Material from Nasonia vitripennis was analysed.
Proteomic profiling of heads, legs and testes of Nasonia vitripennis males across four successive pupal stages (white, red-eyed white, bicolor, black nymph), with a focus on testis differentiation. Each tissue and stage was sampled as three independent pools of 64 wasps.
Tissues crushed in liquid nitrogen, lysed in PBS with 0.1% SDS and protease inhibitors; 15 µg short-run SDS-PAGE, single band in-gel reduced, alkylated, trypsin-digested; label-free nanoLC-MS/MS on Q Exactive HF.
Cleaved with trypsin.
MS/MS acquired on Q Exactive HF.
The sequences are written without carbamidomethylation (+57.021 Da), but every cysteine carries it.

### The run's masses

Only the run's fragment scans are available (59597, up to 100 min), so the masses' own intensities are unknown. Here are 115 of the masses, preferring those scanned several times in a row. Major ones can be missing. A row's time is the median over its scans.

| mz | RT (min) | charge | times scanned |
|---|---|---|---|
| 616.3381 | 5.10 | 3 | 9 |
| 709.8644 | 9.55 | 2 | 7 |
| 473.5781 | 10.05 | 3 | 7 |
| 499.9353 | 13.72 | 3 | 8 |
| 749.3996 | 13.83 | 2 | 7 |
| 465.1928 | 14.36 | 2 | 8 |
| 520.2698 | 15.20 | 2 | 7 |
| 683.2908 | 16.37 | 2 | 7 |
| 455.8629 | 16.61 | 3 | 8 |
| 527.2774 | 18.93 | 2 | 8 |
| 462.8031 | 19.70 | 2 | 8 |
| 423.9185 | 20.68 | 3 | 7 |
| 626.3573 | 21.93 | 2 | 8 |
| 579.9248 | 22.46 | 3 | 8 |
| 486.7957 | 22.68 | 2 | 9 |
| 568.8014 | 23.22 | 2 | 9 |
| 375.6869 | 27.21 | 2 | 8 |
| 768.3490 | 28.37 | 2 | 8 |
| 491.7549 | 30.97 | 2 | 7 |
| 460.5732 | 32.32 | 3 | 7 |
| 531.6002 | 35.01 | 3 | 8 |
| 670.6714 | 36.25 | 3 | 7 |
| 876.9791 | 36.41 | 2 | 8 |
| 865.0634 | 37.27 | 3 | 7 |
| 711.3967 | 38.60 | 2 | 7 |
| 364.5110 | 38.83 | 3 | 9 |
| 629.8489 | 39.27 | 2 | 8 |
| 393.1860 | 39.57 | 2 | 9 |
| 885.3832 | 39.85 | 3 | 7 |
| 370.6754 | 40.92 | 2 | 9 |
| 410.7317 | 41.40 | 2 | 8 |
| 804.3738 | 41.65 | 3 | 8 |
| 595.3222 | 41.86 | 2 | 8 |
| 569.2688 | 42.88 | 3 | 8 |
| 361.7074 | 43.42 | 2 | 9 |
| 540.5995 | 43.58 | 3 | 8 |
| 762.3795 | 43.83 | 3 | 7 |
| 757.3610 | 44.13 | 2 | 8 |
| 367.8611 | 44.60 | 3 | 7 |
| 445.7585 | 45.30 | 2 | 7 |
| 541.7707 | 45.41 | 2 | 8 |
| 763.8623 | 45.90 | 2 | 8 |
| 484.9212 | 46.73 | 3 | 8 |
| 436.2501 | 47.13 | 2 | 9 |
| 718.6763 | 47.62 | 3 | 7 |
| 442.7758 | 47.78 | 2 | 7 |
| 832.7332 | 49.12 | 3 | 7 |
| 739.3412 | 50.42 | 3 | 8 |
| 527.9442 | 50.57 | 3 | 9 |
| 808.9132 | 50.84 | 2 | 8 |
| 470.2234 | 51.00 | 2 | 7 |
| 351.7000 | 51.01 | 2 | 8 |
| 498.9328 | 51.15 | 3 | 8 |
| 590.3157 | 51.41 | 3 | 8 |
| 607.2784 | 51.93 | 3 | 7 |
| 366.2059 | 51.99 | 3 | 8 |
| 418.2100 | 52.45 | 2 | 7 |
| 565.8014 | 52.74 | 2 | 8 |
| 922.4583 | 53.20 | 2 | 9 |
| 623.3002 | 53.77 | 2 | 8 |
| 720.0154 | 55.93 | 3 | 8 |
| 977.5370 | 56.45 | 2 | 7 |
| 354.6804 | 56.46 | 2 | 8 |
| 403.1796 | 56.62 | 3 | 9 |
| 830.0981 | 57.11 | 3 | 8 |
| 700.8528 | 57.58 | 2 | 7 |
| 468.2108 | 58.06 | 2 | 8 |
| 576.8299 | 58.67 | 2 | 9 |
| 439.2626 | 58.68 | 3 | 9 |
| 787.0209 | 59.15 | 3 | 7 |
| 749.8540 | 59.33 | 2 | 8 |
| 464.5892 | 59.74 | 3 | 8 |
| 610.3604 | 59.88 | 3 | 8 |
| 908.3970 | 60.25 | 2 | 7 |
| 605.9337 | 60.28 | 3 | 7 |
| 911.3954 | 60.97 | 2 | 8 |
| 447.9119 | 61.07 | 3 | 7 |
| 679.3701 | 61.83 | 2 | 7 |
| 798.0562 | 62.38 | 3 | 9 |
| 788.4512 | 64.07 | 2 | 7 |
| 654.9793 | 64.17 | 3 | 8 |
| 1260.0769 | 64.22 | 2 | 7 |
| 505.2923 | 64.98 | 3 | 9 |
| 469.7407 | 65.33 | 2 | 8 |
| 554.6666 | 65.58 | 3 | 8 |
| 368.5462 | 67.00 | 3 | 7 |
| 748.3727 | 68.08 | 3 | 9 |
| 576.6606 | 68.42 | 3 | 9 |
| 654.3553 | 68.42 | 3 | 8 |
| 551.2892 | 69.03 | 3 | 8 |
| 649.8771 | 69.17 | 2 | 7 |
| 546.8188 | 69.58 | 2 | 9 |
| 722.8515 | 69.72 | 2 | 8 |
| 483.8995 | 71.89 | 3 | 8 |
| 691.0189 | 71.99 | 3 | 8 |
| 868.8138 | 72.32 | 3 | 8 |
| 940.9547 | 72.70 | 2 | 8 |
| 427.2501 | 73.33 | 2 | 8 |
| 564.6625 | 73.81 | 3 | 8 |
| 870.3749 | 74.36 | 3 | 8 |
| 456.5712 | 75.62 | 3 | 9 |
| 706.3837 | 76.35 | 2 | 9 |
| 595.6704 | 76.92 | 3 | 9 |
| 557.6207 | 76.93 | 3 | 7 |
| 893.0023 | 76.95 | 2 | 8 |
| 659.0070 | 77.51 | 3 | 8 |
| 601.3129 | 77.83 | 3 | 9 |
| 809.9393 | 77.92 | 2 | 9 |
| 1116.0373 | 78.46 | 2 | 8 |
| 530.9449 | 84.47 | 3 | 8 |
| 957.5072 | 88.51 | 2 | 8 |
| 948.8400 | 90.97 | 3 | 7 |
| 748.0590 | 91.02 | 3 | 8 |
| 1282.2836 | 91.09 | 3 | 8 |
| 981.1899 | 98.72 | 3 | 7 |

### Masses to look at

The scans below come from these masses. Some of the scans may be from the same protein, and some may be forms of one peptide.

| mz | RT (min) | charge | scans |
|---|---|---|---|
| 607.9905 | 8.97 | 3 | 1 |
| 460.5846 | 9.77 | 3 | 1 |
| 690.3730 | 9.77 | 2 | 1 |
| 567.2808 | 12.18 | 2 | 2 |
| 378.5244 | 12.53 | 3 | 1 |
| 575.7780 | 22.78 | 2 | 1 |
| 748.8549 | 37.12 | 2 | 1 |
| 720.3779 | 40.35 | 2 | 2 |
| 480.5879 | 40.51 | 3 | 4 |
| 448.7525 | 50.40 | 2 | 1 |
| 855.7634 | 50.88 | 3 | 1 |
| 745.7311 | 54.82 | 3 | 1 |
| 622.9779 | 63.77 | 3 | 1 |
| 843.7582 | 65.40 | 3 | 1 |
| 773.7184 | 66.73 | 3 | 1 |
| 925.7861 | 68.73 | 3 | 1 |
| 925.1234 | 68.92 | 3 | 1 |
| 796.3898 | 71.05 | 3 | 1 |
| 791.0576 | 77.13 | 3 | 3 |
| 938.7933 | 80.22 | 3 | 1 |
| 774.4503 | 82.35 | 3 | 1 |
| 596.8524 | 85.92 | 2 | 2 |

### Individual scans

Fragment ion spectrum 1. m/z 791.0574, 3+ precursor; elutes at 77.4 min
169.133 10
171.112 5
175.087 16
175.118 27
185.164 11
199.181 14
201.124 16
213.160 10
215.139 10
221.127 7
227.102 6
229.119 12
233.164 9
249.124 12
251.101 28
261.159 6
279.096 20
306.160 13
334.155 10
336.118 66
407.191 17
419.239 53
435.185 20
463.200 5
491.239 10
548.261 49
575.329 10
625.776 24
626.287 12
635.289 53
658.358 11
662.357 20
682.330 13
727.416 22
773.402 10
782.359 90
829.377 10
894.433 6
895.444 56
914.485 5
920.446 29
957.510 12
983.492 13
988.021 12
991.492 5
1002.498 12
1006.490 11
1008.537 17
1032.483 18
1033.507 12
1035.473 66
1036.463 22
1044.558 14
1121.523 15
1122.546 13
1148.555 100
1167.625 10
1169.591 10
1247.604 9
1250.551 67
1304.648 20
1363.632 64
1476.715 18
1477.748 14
Explained peaks: 782.359 y7, 1250.551 b11, 1363.632 b12, 895.444 y8, 635.289 y6, 548.261 y5, 175.118 y1, 625.776 b11^2+, 1476.715 b13, 1008.537 y9, 1121.523 b10, 682.330 b12^2+, 185.164 a2, 1006.490 b9, 491.239 y4, 213.160 b2, 991.492 y9-17
Possible peptides: {"IVVHPTEDDDELILFSGGMQR": 0.99}
From: Lethal giant larvae homologue 2 domain-containing protein (A0A7M7H4I0)

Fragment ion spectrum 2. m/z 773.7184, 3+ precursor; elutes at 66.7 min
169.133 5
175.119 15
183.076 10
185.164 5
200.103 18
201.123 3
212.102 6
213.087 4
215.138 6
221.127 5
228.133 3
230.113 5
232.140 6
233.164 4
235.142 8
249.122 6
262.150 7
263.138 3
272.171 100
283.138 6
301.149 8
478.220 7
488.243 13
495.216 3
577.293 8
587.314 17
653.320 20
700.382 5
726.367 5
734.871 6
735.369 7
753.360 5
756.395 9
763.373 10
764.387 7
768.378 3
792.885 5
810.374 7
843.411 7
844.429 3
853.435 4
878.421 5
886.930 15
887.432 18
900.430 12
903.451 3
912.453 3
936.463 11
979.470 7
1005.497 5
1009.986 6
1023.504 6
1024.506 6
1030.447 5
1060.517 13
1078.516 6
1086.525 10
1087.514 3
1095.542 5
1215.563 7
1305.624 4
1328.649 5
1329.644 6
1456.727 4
Explained peaks: 200.103 b2, 887.432 y15^2+ iso1, 175.119 y1, 886.930 y15^2+, 1060.517 y18^2+, 900.430 y7, 936.463 y16^2+, 1086.525 y9, 183.076 b2-17, 763.373 y6, 577.293 y5, 301.149 b3, 478.220 y4, 262.150 y2, 735.369 b7, 1215.563 y10, 843.411 y14^2+, 283.138 b3-18, 1009.986 y17^2+, 1329.644 y11 iso1, 878.421 y15-17^2+, 792.885 y13^2+, 1328.649 y11, 1456.727 y12, 912.453 b16-18^2+
Possible peptides: {"AQTFVSTQQLESVHWVSESR": 0.99}
From: Lethal giant larvae homologue 2 domain-containing protein (A0A7M7H4I0)

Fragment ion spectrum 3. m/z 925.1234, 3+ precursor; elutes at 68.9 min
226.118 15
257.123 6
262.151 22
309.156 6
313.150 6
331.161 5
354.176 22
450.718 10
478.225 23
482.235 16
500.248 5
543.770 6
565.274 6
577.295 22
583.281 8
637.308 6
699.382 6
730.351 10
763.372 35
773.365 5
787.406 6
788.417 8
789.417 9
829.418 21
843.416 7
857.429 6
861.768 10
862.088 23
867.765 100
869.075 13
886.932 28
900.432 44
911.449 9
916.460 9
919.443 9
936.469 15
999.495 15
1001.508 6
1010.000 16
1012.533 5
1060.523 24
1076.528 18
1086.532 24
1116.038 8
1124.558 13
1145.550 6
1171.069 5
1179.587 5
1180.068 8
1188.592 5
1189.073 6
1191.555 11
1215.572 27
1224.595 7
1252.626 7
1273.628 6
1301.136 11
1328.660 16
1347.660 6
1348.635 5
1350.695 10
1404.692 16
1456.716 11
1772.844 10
Explained peaks: 867.765 y23^3+, 900.432 y7, 763.372 y6, 886.932 y15^2+, 1215.572 y10, 1060.523 y18^2+, 1086.532 y9, 478.225 y4, 262.151 y2, 577.295 y5, 354.176 PGAQ internal, 1010.000 y17^2+, 482.235 PGAQQ internal, 1328.660 y11, 936.469 y16^2+, 999.495 y8, 226.118 PGA internal, 1124.558 y19^2+, 1301.136 y23^2+, 1456.716 y12, 450.718 y7^2+, 1772.844 y15, 919.443 precursor-17^3+, 1180.068 y20-17^2+, 1116.038 y19-17^2+, 583.281 PGAQQT internal, 843.416 y14^2+, 257.123 QQ internal, 309.156 b4-18, 543.770 y9^2+, 1001.508 b10, 1188.592 y20^2+, 1179.587 y20-18^2+
Possible peptides: {"ATPGAQQTFVSTQQLESVHWVSESR": 0.99}
From: a variant or close relative of Lethal giant larvae homologue 2 domain-containing protein (A0A7M7H4I0)

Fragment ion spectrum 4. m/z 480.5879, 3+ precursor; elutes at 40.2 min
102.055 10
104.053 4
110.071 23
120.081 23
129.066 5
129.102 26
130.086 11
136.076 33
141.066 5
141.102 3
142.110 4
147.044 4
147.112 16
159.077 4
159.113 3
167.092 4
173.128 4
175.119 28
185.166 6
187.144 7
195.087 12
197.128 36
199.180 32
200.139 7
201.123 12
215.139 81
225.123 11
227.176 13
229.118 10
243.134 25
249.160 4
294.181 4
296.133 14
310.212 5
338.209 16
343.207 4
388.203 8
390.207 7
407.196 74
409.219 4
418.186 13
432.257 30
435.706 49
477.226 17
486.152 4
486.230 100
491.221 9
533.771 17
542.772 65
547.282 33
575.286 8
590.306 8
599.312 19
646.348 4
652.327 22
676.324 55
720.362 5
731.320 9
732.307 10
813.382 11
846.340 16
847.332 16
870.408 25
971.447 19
Explained peaks: 486.230 y9^2+, 215.139 a2, 407.196 y7^2+, 542.772 y10^2+, 676.324 y6, 435.706 y8^2+, 547.282 y5, 199.180 LL-28 internal, 432.257 y4, 175.119 y1, 243.134 b2, 870.408 y8, 110.071 Imm-H, 971.447 y9, 599.312 y11^2+, 533.771 y10-18^2+, 477.226 y9-18^2+, 338.209 b3-18, 296.133 TGH internal, 227.176 LL internal, 195.087 GH internal, 201.123 TV internal, 813.382 y7, 225.123 b2-18, 102.055 a1, 590.306 y11-18^2+, 141.066 TG-18 internal, 167.092 GH-28 internal, 159.077 TG internal, 173.128 TV-28 internal, 409.219 LTGH internal
Possible peptides: {"ELLLTGHEDGTVR": 0.99}
From: Lethal giant larvae homologue 2 domain-containing protein (A0A7M7H4I0)

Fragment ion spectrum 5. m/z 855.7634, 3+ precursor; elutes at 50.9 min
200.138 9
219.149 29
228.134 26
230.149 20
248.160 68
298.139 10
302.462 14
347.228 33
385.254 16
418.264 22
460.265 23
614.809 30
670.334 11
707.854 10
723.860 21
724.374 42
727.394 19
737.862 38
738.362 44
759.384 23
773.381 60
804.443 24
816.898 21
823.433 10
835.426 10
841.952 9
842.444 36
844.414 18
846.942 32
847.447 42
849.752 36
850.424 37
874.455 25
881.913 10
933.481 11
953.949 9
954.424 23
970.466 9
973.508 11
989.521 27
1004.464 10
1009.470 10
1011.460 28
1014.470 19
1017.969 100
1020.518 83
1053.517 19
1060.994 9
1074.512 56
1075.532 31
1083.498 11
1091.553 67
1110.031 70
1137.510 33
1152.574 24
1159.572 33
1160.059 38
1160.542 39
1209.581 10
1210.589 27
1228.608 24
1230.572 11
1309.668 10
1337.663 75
Explained peaks: 1017.969 b19^2+, 1020.518 y10, 1337.663 b12, 1110.031 b21^2+, 248.160 y2, 1091.553 y11, 773.381 b14^2+, 1074.512 b20^2+, 738.362 b13^2+ iso1, 737.862 b13^2+, 1160.059 y22^2+, 849.752 precursor-18^3+, 842.444 b8, 347.228 y3, 1159.572 b22^2+, 614.809 y12^2+, 219.149 a2, 1210.589 y12-18, 989.521 b9, 1152.574 b10, 1228.608 y12, 804.443 y8, 460.265 b4, 418.264 y4, 816.898 b15^2+, 230.149 y2-18, 1053.517 y20^2+, 670.334 y13-17^2+, 933.481 y9, 1209.581 b11, 1309.668 a12, 1009.470 b19-17^2+
Possible peptides: {"VFGRPGVEFYGQHASESGEIAVTK": 0.99}
From: Lethal giant larvae homologue 2 domain-containing protein (A0A7M7H4I0)

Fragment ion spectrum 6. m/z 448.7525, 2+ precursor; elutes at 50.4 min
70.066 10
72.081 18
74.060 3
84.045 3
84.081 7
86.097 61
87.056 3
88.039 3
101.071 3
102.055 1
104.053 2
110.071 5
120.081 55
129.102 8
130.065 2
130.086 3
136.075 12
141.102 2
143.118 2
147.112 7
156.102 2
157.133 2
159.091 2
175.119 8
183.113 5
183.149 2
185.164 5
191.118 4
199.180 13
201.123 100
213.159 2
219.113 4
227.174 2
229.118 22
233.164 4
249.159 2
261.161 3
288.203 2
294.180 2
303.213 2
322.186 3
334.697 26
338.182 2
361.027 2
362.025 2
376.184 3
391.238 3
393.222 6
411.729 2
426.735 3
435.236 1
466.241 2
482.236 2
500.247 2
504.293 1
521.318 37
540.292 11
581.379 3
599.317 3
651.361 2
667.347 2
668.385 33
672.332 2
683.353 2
Explained peaks: 201.123 a2, 86.097 Imm-L/I, 120.081 Imm-F, 521.318 y4, 668.385 y5, 334.697 y5^2+, 229.118 b2, 129.102 y1-18, 84.081 Imm-K-17, 147.112 y1, 191.118 FA-28 internal, 219.113 FA internal, 88.039 a1, 130.086 y1-17, 261.161 y4^2+, 376.184 b3, 391.238 y6^2+, 651.361 y5-17, 303.213 y2, 504.293 y4-17
Possible peptides: {"DLFAFRK": 0.95}
From: Lethal giant larvae homologue 2 domain-containing protein (A0A7M7H4I0)

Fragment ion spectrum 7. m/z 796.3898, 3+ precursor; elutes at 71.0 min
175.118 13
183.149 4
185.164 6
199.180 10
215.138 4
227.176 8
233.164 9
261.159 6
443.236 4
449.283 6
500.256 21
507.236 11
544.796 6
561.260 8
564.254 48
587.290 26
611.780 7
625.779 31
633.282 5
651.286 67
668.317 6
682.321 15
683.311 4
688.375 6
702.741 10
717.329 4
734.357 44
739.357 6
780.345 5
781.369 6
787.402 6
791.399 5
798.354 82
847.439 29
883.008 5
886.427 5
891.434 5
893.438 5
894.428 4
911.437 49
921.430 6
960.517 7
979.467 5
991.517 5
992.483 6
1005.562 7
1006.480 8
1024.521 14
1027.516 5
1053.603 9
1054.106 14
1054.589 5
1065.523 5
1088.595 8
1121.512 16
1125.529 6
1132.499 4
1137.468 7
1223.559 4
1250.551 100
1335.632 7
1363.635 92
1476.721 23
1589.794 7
Relative to scan 1, the neutral mass is about 16.00 Da heavier. The peaks in common include scan 1's b9, b10, b11, b11^2+, b12, b12^2+, b13 and y1. Moved by the same mass: that scan's y4 to 507.236, y5 to 564.254, y6 to 651.286, y7 to 798.354, y8 to 911.437.
Explained peaks: 1250.551 b11, 1363.635 b12, 798.354 y7, 651.286 y6, 911.437 y8, 564.254 y5, 734.357 y7-64, 625.779 b11^2+, 847.439 y8-64, 587.290 y6-64, 1476.721 b13, 500.256 y5-64, 1121.512 b10, 682.321 b12^2+, 1024.521 y9, 175.118 y1, 507.236 y4, 199.180 LI-28 internal, 233.164 LF-28 internal, 561.260 b10^2+, 227.176 LI internal, 1006.480 b9, 1335.632 a12, 960.517 y9-64, 1589.794 b14, 185.164 a2, 261.159 LF internal, 449.283 b4, 780.345 y7-18, 633.282 y6-18, 443.236 y4-64
Possible peptides: {"IVVHPTEDDDELILFSGGM[Oxidation]QR": 0.99}
From: Lethal giant larvae homologue 2 domain-containing protein (A0A7M7H4I0)

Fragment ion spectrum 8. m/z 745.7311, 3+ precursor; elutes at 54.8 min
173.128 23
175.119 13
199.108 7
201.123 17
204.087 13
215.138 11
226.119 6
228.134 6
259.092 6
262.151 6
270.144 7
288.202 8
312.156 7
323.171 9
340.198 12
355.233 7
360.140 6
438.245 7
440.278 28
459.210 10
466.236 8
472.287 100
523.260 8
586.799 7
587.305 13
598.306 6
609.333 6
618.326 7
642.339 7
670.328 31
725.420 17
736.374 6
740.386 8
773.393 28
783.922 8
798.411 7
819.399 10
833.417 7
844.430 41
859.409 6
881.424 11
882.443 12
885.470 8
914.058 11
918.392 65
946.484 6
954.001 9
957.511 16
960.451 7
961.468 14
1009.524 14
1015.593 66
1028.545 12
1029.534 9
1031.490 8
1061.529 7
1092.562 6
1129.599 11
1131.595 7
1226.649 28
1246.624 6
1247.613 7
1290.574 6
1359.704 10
Explained peaks: 472.287 y4, 844.430 y7, 670.328 b6, 1226.649 y11, 773.393 y6, 173.128 a2, 201.123 b2, 957.511 y8, 1009.524 b9, 175.119 y1, 340.198 PNK internal, 882.443 b16^2+, 1028.545 y9, 1129.599 y10, 881.424 b8, 954.001 y17^2+, 523.260 b5, 288.202 y2, 466.236 b4, 885.470 y16^2+, 270.144 PTA internal, 642.339 a6, 312.156 b3-17, 199.108 PT internal, 438.245 a4, 609.333 PNKPTA internal, 228.134 y4-17^2+
Possible peptides: {"TVQHGFPNKPTAIAWDPSLR": 0.99}
From: Lethal giant larvae homologue 2 domain-containing protein (A0A7M7H4I0)

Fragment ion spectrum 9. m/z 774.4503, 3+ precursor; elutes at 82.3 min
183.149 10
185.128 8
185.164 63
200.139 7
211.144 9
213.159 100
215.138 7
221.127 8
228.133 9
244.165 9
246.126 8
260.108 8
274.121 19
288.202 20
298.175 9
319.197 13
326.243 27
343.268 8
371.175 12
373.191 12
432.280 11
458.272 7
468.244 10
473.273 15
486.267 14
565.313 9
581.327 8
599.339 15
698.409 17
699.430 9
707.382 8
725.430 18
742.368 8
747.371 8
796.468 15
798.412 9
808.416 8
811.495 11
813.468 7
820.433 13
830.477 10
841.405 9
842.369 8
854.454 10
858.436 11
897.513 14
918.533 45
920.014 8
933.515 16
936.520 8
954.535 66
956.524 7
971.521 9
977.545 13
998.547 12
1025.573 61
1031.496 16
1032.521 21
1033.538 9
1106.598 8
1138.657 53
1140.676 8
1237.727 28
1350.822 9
Explained peaks: 213.159 b2, 954.535 y10, 185.164 a2, 1025.573 y11, 1138.657 y12, 918.533 y19^2+, 1237.727 y13, 326.243 b3, 274.121 LC internal, 725.430 y7, 796.468 y8, 599.339 PLSSTL internal, 897.513 y9, 319.197 y3, 998.547 y20^2+, 371.175 LCP internal, 432.280 y4, 183.149 PL-28 internal, 298.175 PLS internal, 211.144 PL internal, 565.313 b5-18, 971.521 b9, 246.126 LC-28 internal, 936.520 y10-18, 185.128 IA internal, 813.468 y17^2+, 200.139 y2-18, 215.138 TL internal
Possible peptides: {"VLLCPLSSTLVIAGTAGHVITAK": 0.99}
From: Lethal giant larvae homologue 2 domain-containing protein (A0A7M7H4I0)

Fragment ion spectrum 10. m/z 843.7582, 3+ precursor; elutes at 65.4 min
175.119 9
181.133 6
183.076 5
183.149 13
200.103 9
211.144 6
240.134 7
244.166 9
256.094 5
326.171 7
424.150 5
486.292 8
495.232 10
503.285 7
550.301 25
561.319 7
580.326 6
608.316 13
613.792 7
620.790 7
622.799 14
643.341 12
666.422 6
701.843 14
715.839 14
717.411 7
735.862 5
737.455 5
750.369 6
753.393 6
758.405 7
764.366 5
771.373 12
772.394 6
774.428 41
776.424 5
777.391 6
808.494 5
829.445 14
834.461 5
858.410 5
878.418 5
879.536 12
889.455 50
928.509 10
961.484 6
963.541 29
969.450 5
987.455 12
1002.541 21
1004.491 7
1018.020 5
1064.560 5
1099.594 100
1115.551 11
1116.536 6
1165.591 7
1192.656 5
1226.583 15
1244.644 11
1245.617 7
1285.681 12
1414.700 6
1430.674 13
Explained peaks: 1099.594 y10, 889.455 y8, 774.428 y7, 550.301 y10^2+, 1002.541 y9, 1226.583 b11-18, 715.839 b12^2+, 622.799 b11^2+, 1430.674 b12, 608.316 b6, 183.149 PI-28 internal, 987.455 b9, 643.341 y11^2+, 1285.681 y11, 771.373 b7, 1115.551 b10, 495.232 b5, 200.103 b2, 175.119 y1, 613.792 b11-18^2+, 561.319 y4, 1165.591 y20^2+, 326.171 PID internal, 717.411 y6, 961.484 y16^2+, 777.391 y20^3+, 211.144 PI internal, 183.076 b2-17, 764.366 b13^2+, 878.418 b15^2+, 969.450 b9-18, 1018.020 y17^2+, 858.410 b8
Possible peptides: {"AQTGHLYSEKEWPIDGGVLLCR": 0.99}
From: Lethal giant larvae homologue 2 domain-containing protein (A0A7M7H4I0)

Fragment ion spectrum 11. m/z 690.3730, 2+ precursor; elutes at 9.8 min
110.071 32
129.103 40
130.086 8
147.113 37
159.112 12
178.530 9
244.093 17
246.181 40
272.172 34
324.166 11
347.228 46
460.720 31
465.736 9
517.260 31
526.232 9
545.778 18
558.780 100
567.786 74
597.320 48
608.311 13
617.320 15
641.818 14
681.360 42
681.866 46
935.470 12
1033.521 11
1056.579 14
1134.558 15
Explained peaks: 558.780 b10-18^2+, 567.786 b10^2+, 597.320 y10^2+, 681.866 precursor-18^2+ iso1, 347.228 y3, 681.360 precursor-18^2+, 129.103 y1-18, 246.181 y2, 147.113 y1, 110.071 Imm-H, 517.260 b9^2+, 460.720 b8^2+, 617.320 b11^2+, 1134.558 b10, 1056.579 y9, 608.311 b11-18^2+, 159.112 a2, 1033.521 b9, 324.166 b3, 130.086 y1-17
Possible peptides: {"SVHSDRHTITVK": 0.99}
From: Lethal giant larvae homologue 2 domain-containing protein (A0A7M7H4I0)

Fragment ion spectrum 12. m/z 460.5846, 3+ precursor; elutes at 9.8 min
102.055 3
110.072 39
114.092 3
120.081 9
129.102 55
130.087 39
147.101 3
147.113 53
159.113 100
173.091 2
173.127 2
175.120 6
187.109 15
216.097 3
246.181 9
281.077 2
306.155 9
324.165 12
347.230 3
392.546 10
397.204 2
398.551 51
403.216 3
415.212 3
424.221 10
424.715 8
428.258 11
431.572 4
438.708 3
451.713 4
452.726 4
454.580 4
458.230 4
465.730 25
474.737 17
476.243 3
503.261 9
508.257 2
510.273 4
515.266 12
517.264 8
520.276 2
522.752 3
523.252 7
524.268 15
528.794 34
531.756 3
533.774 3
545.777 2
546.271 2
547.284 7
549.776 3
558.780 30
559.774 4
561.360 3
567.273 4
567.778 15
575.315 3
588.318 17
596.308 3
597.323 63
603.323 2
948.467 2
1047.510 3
Same neutral mass as scan 11, in a different charge state and at about the same time. Recurring here: that scan's b3, b9^2+, b10^2+, y1, y2, y3 and y10^2+.
Explained peaks: 159.113 a2, 597.323 y10^2+, 129.102 y1-18, 147.113 y1, 398.551 y10^3+, 110.072 Imm-H, 130.087 y1-17, 528.794 y9^2+, 558.780 b10-18^2+, 588.318 y10-18^2+, 187.109 b2, 567.778 b10^2+, 324.165 b3, 246.181 y2, 306.155 b3-18, 517.264 b9^2+, 454.580 precursor-18^3+, 431.572 y11^3+, 451.713 b8-18^2+, 347.230 y3, 561.360 y5, 508.257 b9-18^2+, 520.276 y9-17^2+
Possible peptides: {"SVHSDRHTITVK": 0.99}
From: Lethal giant larvae homologue 2 domain-containing protein (A0A7M7H4I0)

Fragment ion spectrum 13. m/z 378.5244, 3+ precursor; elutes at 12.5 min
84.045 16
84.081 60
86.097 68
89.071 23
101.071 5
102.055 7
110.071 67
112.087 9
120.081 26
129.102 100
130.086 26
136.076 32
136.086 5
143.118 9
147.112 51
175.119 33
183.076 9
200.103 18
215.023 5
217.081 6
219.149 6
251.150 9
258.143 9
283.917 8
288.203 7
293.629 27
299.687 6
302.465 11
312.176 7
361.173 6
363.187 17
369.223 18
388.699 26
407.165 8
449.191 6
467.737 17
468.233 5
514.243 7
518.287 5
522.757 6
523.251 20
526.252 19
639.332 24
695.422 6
Explained peaks: 129.102 y1-18, 86.097 Imm-L/I, 110.071 Imm-H, 84.081 Imm-K-17, 147.112 y1, 136.076 Imm-Y, 130.086 y1-17, 388.699 y6^2+, 639.332 y5, 523.251 y9-17^2+, 526.252 y4, 200.103 b2, 467.737 y8^2+, 363.187 y3, 84.045 Imm-E-18, 251.150 HL internal, 258.143 y2-18, 183.076 b2-17, 102.055 Imm-E, 217.081 SE internal, 522.757 y9-18^2+, 101.071 Imm-Q
Possible peptides: {"AQTGHLYSEK": 0.99}
From: Lethal giant larvae homologue 2 domain-containing protein (A0A7M7H4I0)

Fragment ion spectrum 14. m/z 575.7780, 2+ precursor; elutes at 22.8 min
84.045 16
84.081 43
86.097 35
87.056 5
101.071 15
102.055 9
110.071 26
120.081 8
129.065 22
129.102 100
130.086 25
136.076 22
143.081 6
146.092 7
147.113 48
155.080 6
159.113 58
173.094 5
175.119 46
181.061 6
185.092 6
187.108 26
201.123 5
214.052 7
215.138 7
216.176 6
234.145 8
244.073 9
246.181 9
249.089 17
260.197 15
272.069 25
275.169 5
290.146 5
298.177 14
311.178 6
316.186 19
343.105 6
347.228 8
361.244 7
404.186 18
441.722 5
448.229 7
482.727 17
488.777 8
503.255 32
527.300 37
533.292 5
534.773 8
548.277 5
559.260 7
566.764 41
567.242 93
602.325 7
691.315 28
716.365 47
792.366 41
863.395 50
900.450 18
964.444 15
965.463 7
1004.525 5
Explained peaks: 159.113 a2, 863.395 y7, 716.365 y6, 175.119 y1, 566.764 precursor-18^2+, 503.255 y4, 187.108 b2, 900.450 y8-64, 404.186 y3, 482.727 y8^2+, 964.444 y8, 602.325 y5, 87.056 Imm-N, 290.146 y2
Possible peptides: {"SVTM[Oxidation]NVVNDR": 0.99}
From: Lethal giant larvae homologue 2 domain-containing protein (A0A7M7H4I0)

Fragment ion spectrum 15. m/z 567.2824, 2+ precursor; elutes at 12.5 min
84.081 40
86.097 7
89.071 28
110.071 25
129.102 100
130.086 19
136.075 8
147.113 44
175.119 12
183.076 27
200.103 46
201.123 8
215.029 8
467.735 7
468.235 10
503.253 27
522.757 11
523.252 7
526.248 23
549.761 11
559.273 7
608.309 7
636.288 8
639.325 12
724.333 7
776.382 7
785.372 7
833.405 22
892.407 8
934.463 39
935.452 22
Same neutral mass as scan 13, in a different charge state and at about the same time. Recurring here: scan 13's b2, y1, y4, y5 and y8^2+.
Explained peaks: 129.102 y1-18, 200.103 b2, 147.113 y1, 84.081 Imm-K-17, 934.463 y8, 183.076 b2-17, 110.071 Imm-H, 526.248 y4, 833.405 y7, 130.086 y1-17, 639.325 y5, 522.757 y9-18^2+, 136.075 Imm-Y, 608.309 b6, 467.735 y8^2+, 776.382 y6, 86.097 Imm-L/I, 523.252 y9-17^2+
Possible peptides: {"AQTGHLYSEK": 0.99}
From: Lethal giant larvae homologue 2 domain-containing protein (A0A7M7H4I0)

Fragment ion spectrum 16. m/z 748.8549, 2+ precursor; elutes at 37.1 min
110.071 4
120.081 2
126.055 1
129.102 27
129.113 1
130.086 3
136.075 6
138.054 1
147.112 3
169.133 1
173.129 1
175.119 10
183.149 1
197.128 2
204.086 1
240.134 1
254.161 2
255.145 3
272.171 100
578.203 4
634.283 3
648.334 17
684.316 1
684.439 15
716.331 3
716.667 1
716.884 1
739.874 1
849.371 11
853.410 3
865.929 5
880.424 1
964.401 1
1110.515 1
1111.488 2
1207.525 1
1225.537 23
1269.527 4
Explained peaks: 272.171 y2, 1225.537 b11, 648.334 b6, 849.371 y7, 175.119 y1, 136.075 Imm-Y, 1269.527 y11, 255.145 y2-17, 120.081 Imm-F, 254.161 y2-18, 964.401 y8, 1207.525 b11-18, 1110.515 b10, 129.113 Imm-R
Possible peptides: {"KVGTFDPYSDDPR": 0.99}
From: Lethal giant larvae homologue 2 domain-containing protein (A0A7M7H4I0)

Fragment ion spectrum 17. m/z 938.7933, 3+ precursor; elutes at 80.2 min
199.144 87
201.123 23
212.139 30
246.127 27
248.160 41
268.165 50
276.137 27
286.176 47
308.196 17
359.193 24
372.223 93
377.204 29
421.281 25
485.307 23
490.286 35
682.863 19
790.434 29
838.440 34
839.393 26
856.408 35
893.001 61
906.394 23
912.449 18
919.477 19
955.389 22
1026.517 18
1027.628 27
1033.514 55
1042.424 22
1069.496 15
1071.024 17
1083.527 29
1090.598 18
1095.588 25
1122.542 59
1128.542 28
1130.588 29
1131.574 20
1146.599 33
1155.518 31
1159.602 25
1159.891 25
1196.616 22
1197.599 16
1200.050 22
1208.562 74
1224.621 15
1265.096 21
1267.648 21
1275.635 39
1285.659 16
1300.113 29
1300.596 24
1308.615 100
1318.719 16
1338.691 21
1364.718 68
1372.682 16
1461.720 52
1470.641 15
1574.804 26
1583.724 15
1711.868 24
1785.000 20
Explained peaks: 1308.615 y22^2+, 199.144 b2, 1208.562 y20^2+, 1033.514 y9, 1461.720 y12, 268.165 b3-18, 286.176 b3, 248.160 y2, 1275.635 y11, 490.286 y4, 1146.599 y10, 790.434 y7, 1300.113 y22-17^2+, 377.204 y3, 1128.542 y19^2+, 1574.804 y13, 359.193 y3-18, 1711.868 y14, 201.123 SL internal, 1200.050 y20-17^2+, 1265.096 y21^2+, 919.477 y8, 1071.024 y18^2+
Possible peptides: {"VVSLCDDNSLHLWEINENSVIETK": 0.99}
From: Lethal giant larvae homologue 2 domain-containing protein (A0A7M7H4I0)

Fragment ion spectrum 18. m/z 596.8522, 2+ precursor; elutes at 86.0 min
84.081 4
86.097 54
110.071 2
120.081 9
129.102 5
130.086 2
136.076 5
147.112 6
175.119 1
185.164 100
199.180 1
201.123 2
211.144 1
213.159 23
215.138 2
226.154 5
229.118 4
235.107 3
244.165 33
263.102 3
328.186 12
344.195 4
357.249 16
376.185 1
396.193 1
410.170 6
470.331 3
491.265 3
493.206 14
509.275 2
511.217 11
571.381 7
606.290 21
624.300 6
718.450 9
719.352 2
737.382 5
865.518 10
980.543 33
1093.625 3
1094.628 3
Explained peaks: 185.164 a2, 86.097 Imm-L/I, 244.165 y2, 980.543 y8, 213.159 b2, 357.249 y3, 328.186 b3, 511.217 DFFT internal, 865.518 y7, 718.450 y6, 120.081 Imm-F, 571.381 y5, 147.112 y1, 410.170 DFF internal, 226.154 y2-18, 129.102 y1-18, 229.118 ID internal, 84.081 Imm-K-17, 470.331 y4, 235.107 DF-28 internal, 1094.628 y9 iso1, 1093.625 y9, 263.102 DF internal, 215.138 TI internal, 509.275 FFTI internal, 201.123 ID-28 internal, 130.086 y1-17, 396.193 FFT internal, 211.144 LP internal, 376.185 IDF internal
Possible peptides: {"VIDFFTILPK": 0.99}
From: Lethal giant larvae homologue 2 domain-containing protein (A0A7M7H4I0)

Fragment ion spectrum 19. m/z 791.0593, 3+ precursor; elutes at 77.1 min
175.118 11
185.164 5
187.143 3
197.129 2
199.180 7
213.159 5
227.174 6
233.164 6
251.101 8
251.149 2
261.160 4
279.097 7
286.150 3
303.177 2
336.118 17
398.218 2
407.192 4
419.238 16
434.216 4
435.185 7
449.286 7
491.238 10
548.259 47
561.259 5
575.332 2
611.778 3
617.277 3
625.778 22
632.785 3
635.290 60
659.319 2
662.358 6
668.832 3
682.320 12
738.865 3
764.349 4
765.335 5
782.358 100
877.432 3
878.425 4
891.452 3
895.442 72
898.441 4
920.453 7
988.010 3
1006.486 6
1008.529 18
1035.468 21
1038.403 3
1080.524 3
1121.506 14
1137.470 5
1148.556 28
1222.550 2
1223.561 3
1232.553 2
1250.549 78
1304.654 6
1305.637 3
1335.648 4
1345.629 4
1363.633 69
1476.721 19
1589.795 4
Same precursor as scan 1 and at about the same time. Recurring here: scan 1's b13, y1, y4, y5, y6, y7, y8 and y9.
Explained peaks: 782.358 y7, 1250.549 b11, 895.442 y8, 1363.633 b12, 635.290 y6, 548.259 y5, 625.778 b11^2+, 1476.721 b13, 1008.529 y9, 1121.506 b10, 682.320 b12^2+, 175.118 y1, 491.238 y4, 449.286 b4, 199.180 LI-28 internal, 233.164 LF-28 internal, 227.174 LI internal, 1006.486 b9, 765.335 y7-17, 213.159 b2, 185.164 a2, 561.259 b10^2+, 261.160 LF internal, 764.349 y7-18, 1345.629 b12-18, 1589.795 b14, 434.216 y3, 738.865 b13^2+, 286.150 y2-17, 891.452 b8, 877.432 y8-18, 617.277 y6-18, 303.177 y2, 1222.550 a11
Possible peptides: {"IVVHPTEDDDELILFSGGMQR": 0.99}
From: Lethal giant larvae homologue 2 domain-containing protein (A0A7M7H4I0)

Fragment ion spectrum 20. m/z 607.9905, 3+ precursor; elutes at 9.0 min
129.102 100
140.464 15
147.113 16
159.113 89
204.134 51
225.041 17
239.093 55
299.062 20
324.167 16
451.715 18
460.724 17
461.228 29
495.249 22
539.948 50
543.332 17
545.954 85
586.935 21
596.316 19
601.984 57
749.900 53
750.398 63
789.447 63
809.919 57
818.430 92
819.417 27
Against scan 12, this peptide measures about 442.22 Da heavier. Shared peaks include that scan's b3 and y1. Shifted by that mass, divided by the ion's charge: that scan's y3 to 789.447 (y7 here), y9^2+ to 749.900 (y13^2+ here), y10^2+ to 818.430 (y14^2+ here), y10^3+ to 545.954 (y14^3+ here).
Explained peaks: 129.102 y1-18, 818.430 y14^2+, 159.113 a2, 545.954 y14^3+, 750.398 y13^2+ iso1, 789.447 y7, 601.984 precursor-18^3+, 809.919 b14^2+, 749.900 y13^2+, 204.134 y2, 451.715 b8-18^2+, 460.724 b8^2+, 147.113 y1, 324.167 b3
Possible peptides: {"SVHSDRHTITVKQEGK": 0.90}
From: Lethal giant larvae homologue 2 domain-containing protein (A0A7M7H4I0)

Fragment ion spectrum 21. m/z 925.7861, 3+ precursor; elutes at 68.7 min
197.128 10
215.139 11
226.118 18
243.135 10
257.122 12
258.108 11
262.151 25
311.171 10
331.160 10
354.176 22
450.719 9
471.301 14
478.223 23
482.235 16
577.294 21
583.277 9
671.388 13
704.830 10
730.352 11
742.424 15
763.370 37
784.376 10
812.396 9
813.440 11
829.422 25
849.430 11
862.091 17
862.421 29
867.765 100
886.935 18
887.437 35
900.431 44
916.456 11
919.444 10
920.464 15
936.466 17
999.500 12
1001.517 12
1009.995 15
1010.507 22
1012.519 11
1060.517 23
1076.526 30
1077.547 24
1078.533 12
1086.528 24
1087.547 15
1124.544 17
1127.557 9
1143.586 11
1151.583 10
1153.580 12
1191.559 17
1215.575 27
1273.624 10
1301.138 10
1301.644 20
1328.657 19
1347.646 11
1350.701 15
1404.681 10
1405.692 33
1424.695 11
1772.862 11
Explained peaks: 867.765 y23^3+, 900.431 y7, 763.370 y6, 887.437 y15^2+ iso1, 1215.575 y10, 262.151 y2, 1086.528 y9, 1060.517 y18^2+, 478.223 y4, 354.176 PGAQ internal, 577.294 y5, 1301.644 y23^2+ iso1, 1328.657 y11, 226.118 PGA internal, 886.935 y15^2+, 1124.544 y19^2+, 936.466 y16^2+, 482.235 PGAQQ internal, 1009.995 y17^2+, 1001.517 b10, 257.122 GAQ internal, 999.500 y8, 1772.862 y15, 1301.138 y23^2+, 784.376 y13-17^2+, 919.444 precursor-17^3+, 450.719 y7^2+
Possible peptides: {"ATPGAQQTFVSTQQLESVHWVSESR picked at isotope +2": 0.70, "ATPGAQ[Deamidated]QTFVSTQQLESVHWVSESR picked at isotope +1": 0.20}
From: a variant or close relative of Lethal giant larvae homologue 2 domain-containing protein (A0A7M7H4I0)

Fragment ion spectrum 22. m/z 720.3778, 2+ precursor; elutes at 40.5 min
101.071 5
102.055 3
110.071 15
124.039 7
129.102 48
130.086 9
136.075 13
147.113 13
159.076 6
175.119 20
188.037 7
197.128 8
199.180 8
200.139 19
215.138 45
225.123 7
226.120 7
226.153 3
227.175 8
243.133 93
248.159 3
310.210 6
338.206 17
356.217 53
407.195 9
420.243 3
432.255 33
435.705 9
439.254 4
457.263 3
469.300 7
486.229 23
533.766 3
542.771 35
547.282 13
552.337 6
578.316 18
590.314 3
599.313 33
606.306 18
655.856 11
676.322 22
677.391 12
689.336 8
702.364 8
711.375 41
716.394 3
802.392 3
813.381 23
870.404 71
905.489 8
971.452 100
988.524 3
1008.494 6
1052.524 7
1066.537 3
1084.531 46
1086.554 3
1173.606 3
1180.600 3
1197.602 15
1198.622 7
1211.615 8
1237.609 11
Same neutral mass as scan 4, in a different charge state and at about the same time. Recurring here: that scan's y7, y7^2+, y8, y8^2+, y9, y9^2+, y10^2+ and y11^2+.
Explained peaks: 971.452 y9, 243.133 b2, 870.404 y8, 356.217 b3, 1084.531 y10, 215.138 a2, 711.375 precursor-18^2+, 542.771 y10^2+, 599.313 y11^2+, 432.255 y4, 486.229 y9^2+, 813.381 y7, 676.322 y6, 175.119 y1, 338.206 b3-18, 110.071 Imm-H, 547.282 y5, 655.856 y12^2+, 407.195 y7^2+, 435.705 y8^2+, 227.175 LL internal, 199.180 LL-28 internal, 469.300 b4, 225.123 b2-18, 552.337 b5-18, 1008.494 b9, 159.076 TG internal, 590.314 y11-18^2+, 1180.600 y11-17, 533.766 y10-18^2+, 102.055 a1
Possible peptides: {"ELLLTGHEDGTVR": 0.99}
From: Lethal giant larvae homologue 2 domain-containing protein (A0A7M7H4I0)

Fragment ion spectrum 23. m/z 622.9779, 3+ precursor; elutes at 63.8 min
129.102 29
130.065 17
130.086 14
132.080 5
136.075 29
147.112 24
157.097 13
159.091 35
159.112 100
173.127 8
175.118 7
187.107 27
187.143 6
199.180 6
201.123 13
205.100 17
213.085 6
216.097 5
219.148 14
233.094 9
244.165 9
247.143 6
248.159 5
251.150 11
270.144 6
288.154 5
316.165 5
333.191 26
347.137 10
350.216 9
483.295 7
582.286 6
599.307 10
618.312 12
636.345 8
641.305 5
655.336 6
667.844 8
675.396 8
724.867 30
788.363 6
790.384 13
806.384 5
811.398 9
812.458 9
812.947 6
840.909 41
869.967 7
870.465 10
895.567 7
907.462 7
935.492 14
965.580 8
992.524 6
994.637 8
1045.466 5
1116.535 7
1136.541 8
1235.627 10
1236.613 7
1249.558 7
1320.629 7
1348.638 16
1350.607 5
Explained peaks: 159.112 a2, 840.909 y14^2+, 159.091 Imm-W, 724.867 y12^2+, 129.102 y1-18, 187.107 b2, 333.191 y2, 147.112 y1, 205.100 TM-28 internal, 130.086 y1-17, 219.148 FV-28 internal, 790.384 y13^2+, 201.123 VT internal, 618.312 y10^2+, 347.137 TMN internal, 1235.627 y10, 233.094 TM internal, 1136.541 y9, 667.844 y11^2+, 636.345 y5, 173.127 VT-28 internal, 1116.535 b10, 907.462 y7, 270.144 b3-18, 247.143 FV internal, 316.165 y2-17, 288.154 b3
Possible peptides: {"SVTMNVVNDRDGFVWK": 0.99}
From: Lethal giant larvae homologue 2 domain-containing protein (A0A7M7H4I0)

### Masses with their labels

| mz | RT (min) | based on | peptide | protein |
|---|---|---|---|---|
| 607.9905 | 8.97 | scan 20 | SVHSDRHTITVKQEGK | Lethal giant larvae homologue 2 domain-containing protein (A0A7M7H4I0) |
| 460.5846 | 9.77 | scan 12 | SVHSDRHTITVK | Lethal giant larvae homologue 2 domain-containing protein (A0A7M7H4I0) |
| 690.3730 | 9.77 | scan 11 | SVHSDRHTITVK | Lethal giant larvae homologue 2 domain-containing protein (A0A7M7H4I0) |
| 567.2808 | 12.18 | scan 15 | AQTGHLYSEK | Lethal giant larvae homologue 2 domain-containing protein (A0A7M7H4I0) |
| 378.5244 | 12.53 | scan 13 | AQTGHLYSEK | Lethal giant larvae homologue 2 domain-containing protein (A0A7M7H4I0) |
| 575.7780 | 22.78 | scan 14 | SVTM[Oxidation]NVVNDR | Lethal giant larvae homologue 2 domain-containing protein (A0A7M7H4I0) |
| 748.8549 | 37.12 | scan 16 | KVGTFDPYSDDPR | Lethal giant larvae homologue 2 domain-containing protein (A0A7M7H4I0) |
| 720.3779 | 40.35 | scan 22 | ELLLTGHEDGTVR | Lethal giant larvae homologue 2 domain-containing protein (A0A7M7H4I0) |
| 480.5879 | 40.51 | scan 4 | ELLLTGHEDGTVR | Lethal giant larvae homologue 2 domain-containing protein (A0A7M7H4I0) |
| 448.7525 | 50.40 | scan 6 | DLFAFRK | Lethal giant larvae homologue 2 domain-containing protein (A0A7M7H4I0) |
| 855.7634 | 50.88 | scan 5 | VFGRPGVEFYGQHASESGEIAVTK | Lethal giant larvae homologue 2 domain-containing protein (A0A7M7H4I0) |
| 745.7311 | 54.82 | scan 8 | TVQHGFPNKPTAIAWDPSLR | Lethal giant larvae homologue 2 domain-containing protein (A0A7M7H4I0) |
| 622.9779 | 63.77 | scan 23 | SVTMNVVNDRDGFVWK | Lethal giant larvae homologue 2 domain-containing protein (A0A7M7H4I0) |
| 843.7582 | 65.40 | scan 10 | AQTGHLYSEKEWPIDGGVLLCR | Lethal giant larvae homologue 2 domain-containing protein (A0A7M7H4I0) |
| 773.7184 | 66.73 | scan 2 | AQTFVSTQQLESVHWVSESR | Lethal giant larvae homologue 2 domain-containing protein (A0A7M7H4I0) |
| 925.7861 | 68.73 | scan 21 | ATPGAQQTFVSTQQLESVHWVSESR picked at isotope +2 (uncertain) | a variant or close relative of Lethal giant larvae homologue 2 domain-containing protein (A0A7M7H4I0) |
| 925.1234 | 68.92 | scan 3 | ATPGAQQTFVSTQQLESVHWVSESR | a variant or close relative of Lethal giant larvae homologue 2 domain-containing protein (A0A7M7H4I0) |
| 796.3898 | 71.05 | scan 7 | IVVHPTEDDDELILFSGGM[Oxidation]QR | Lethal giant larvae homologue 2 domain-containing protein (A0A7M7H4I0) |
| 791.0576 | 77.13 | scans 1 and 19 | IVVHPTEDDDELILFSGGMQR | Lethal giant larvae homologue 2 domain-containing protein (A0A7M7H4I0) |
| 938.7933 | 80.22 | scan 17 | VVSLCDDNSLHLWEINENSVIETK | Lethal giant larvae homologue 2 domain-containing protein (A0A7M7H4I0) |
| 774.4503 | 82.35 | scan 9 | VLLCPLSSTLVIAGTAGHVITAK | Lethal giant larvae homologue 2 domain-containing protein (A0A7M7H4I0) |
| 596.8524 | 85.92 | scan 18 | VIDFFTILPK | Lethal giant larvae homologue 2 domain-containing protein (A0A7M7H4I0) |

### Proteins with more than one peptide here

- Scans 1, 2, 3, 4, 5, 6, 7, 8, 9, 10, 11, 12, 13, 14, 15, 16, 17, 18, 19, 20, 21, 22 and 23: 17 peptides of Lethal giant larvae homologue 2 domain-containing protein (A0A7M7H4I0) or of its close relatives.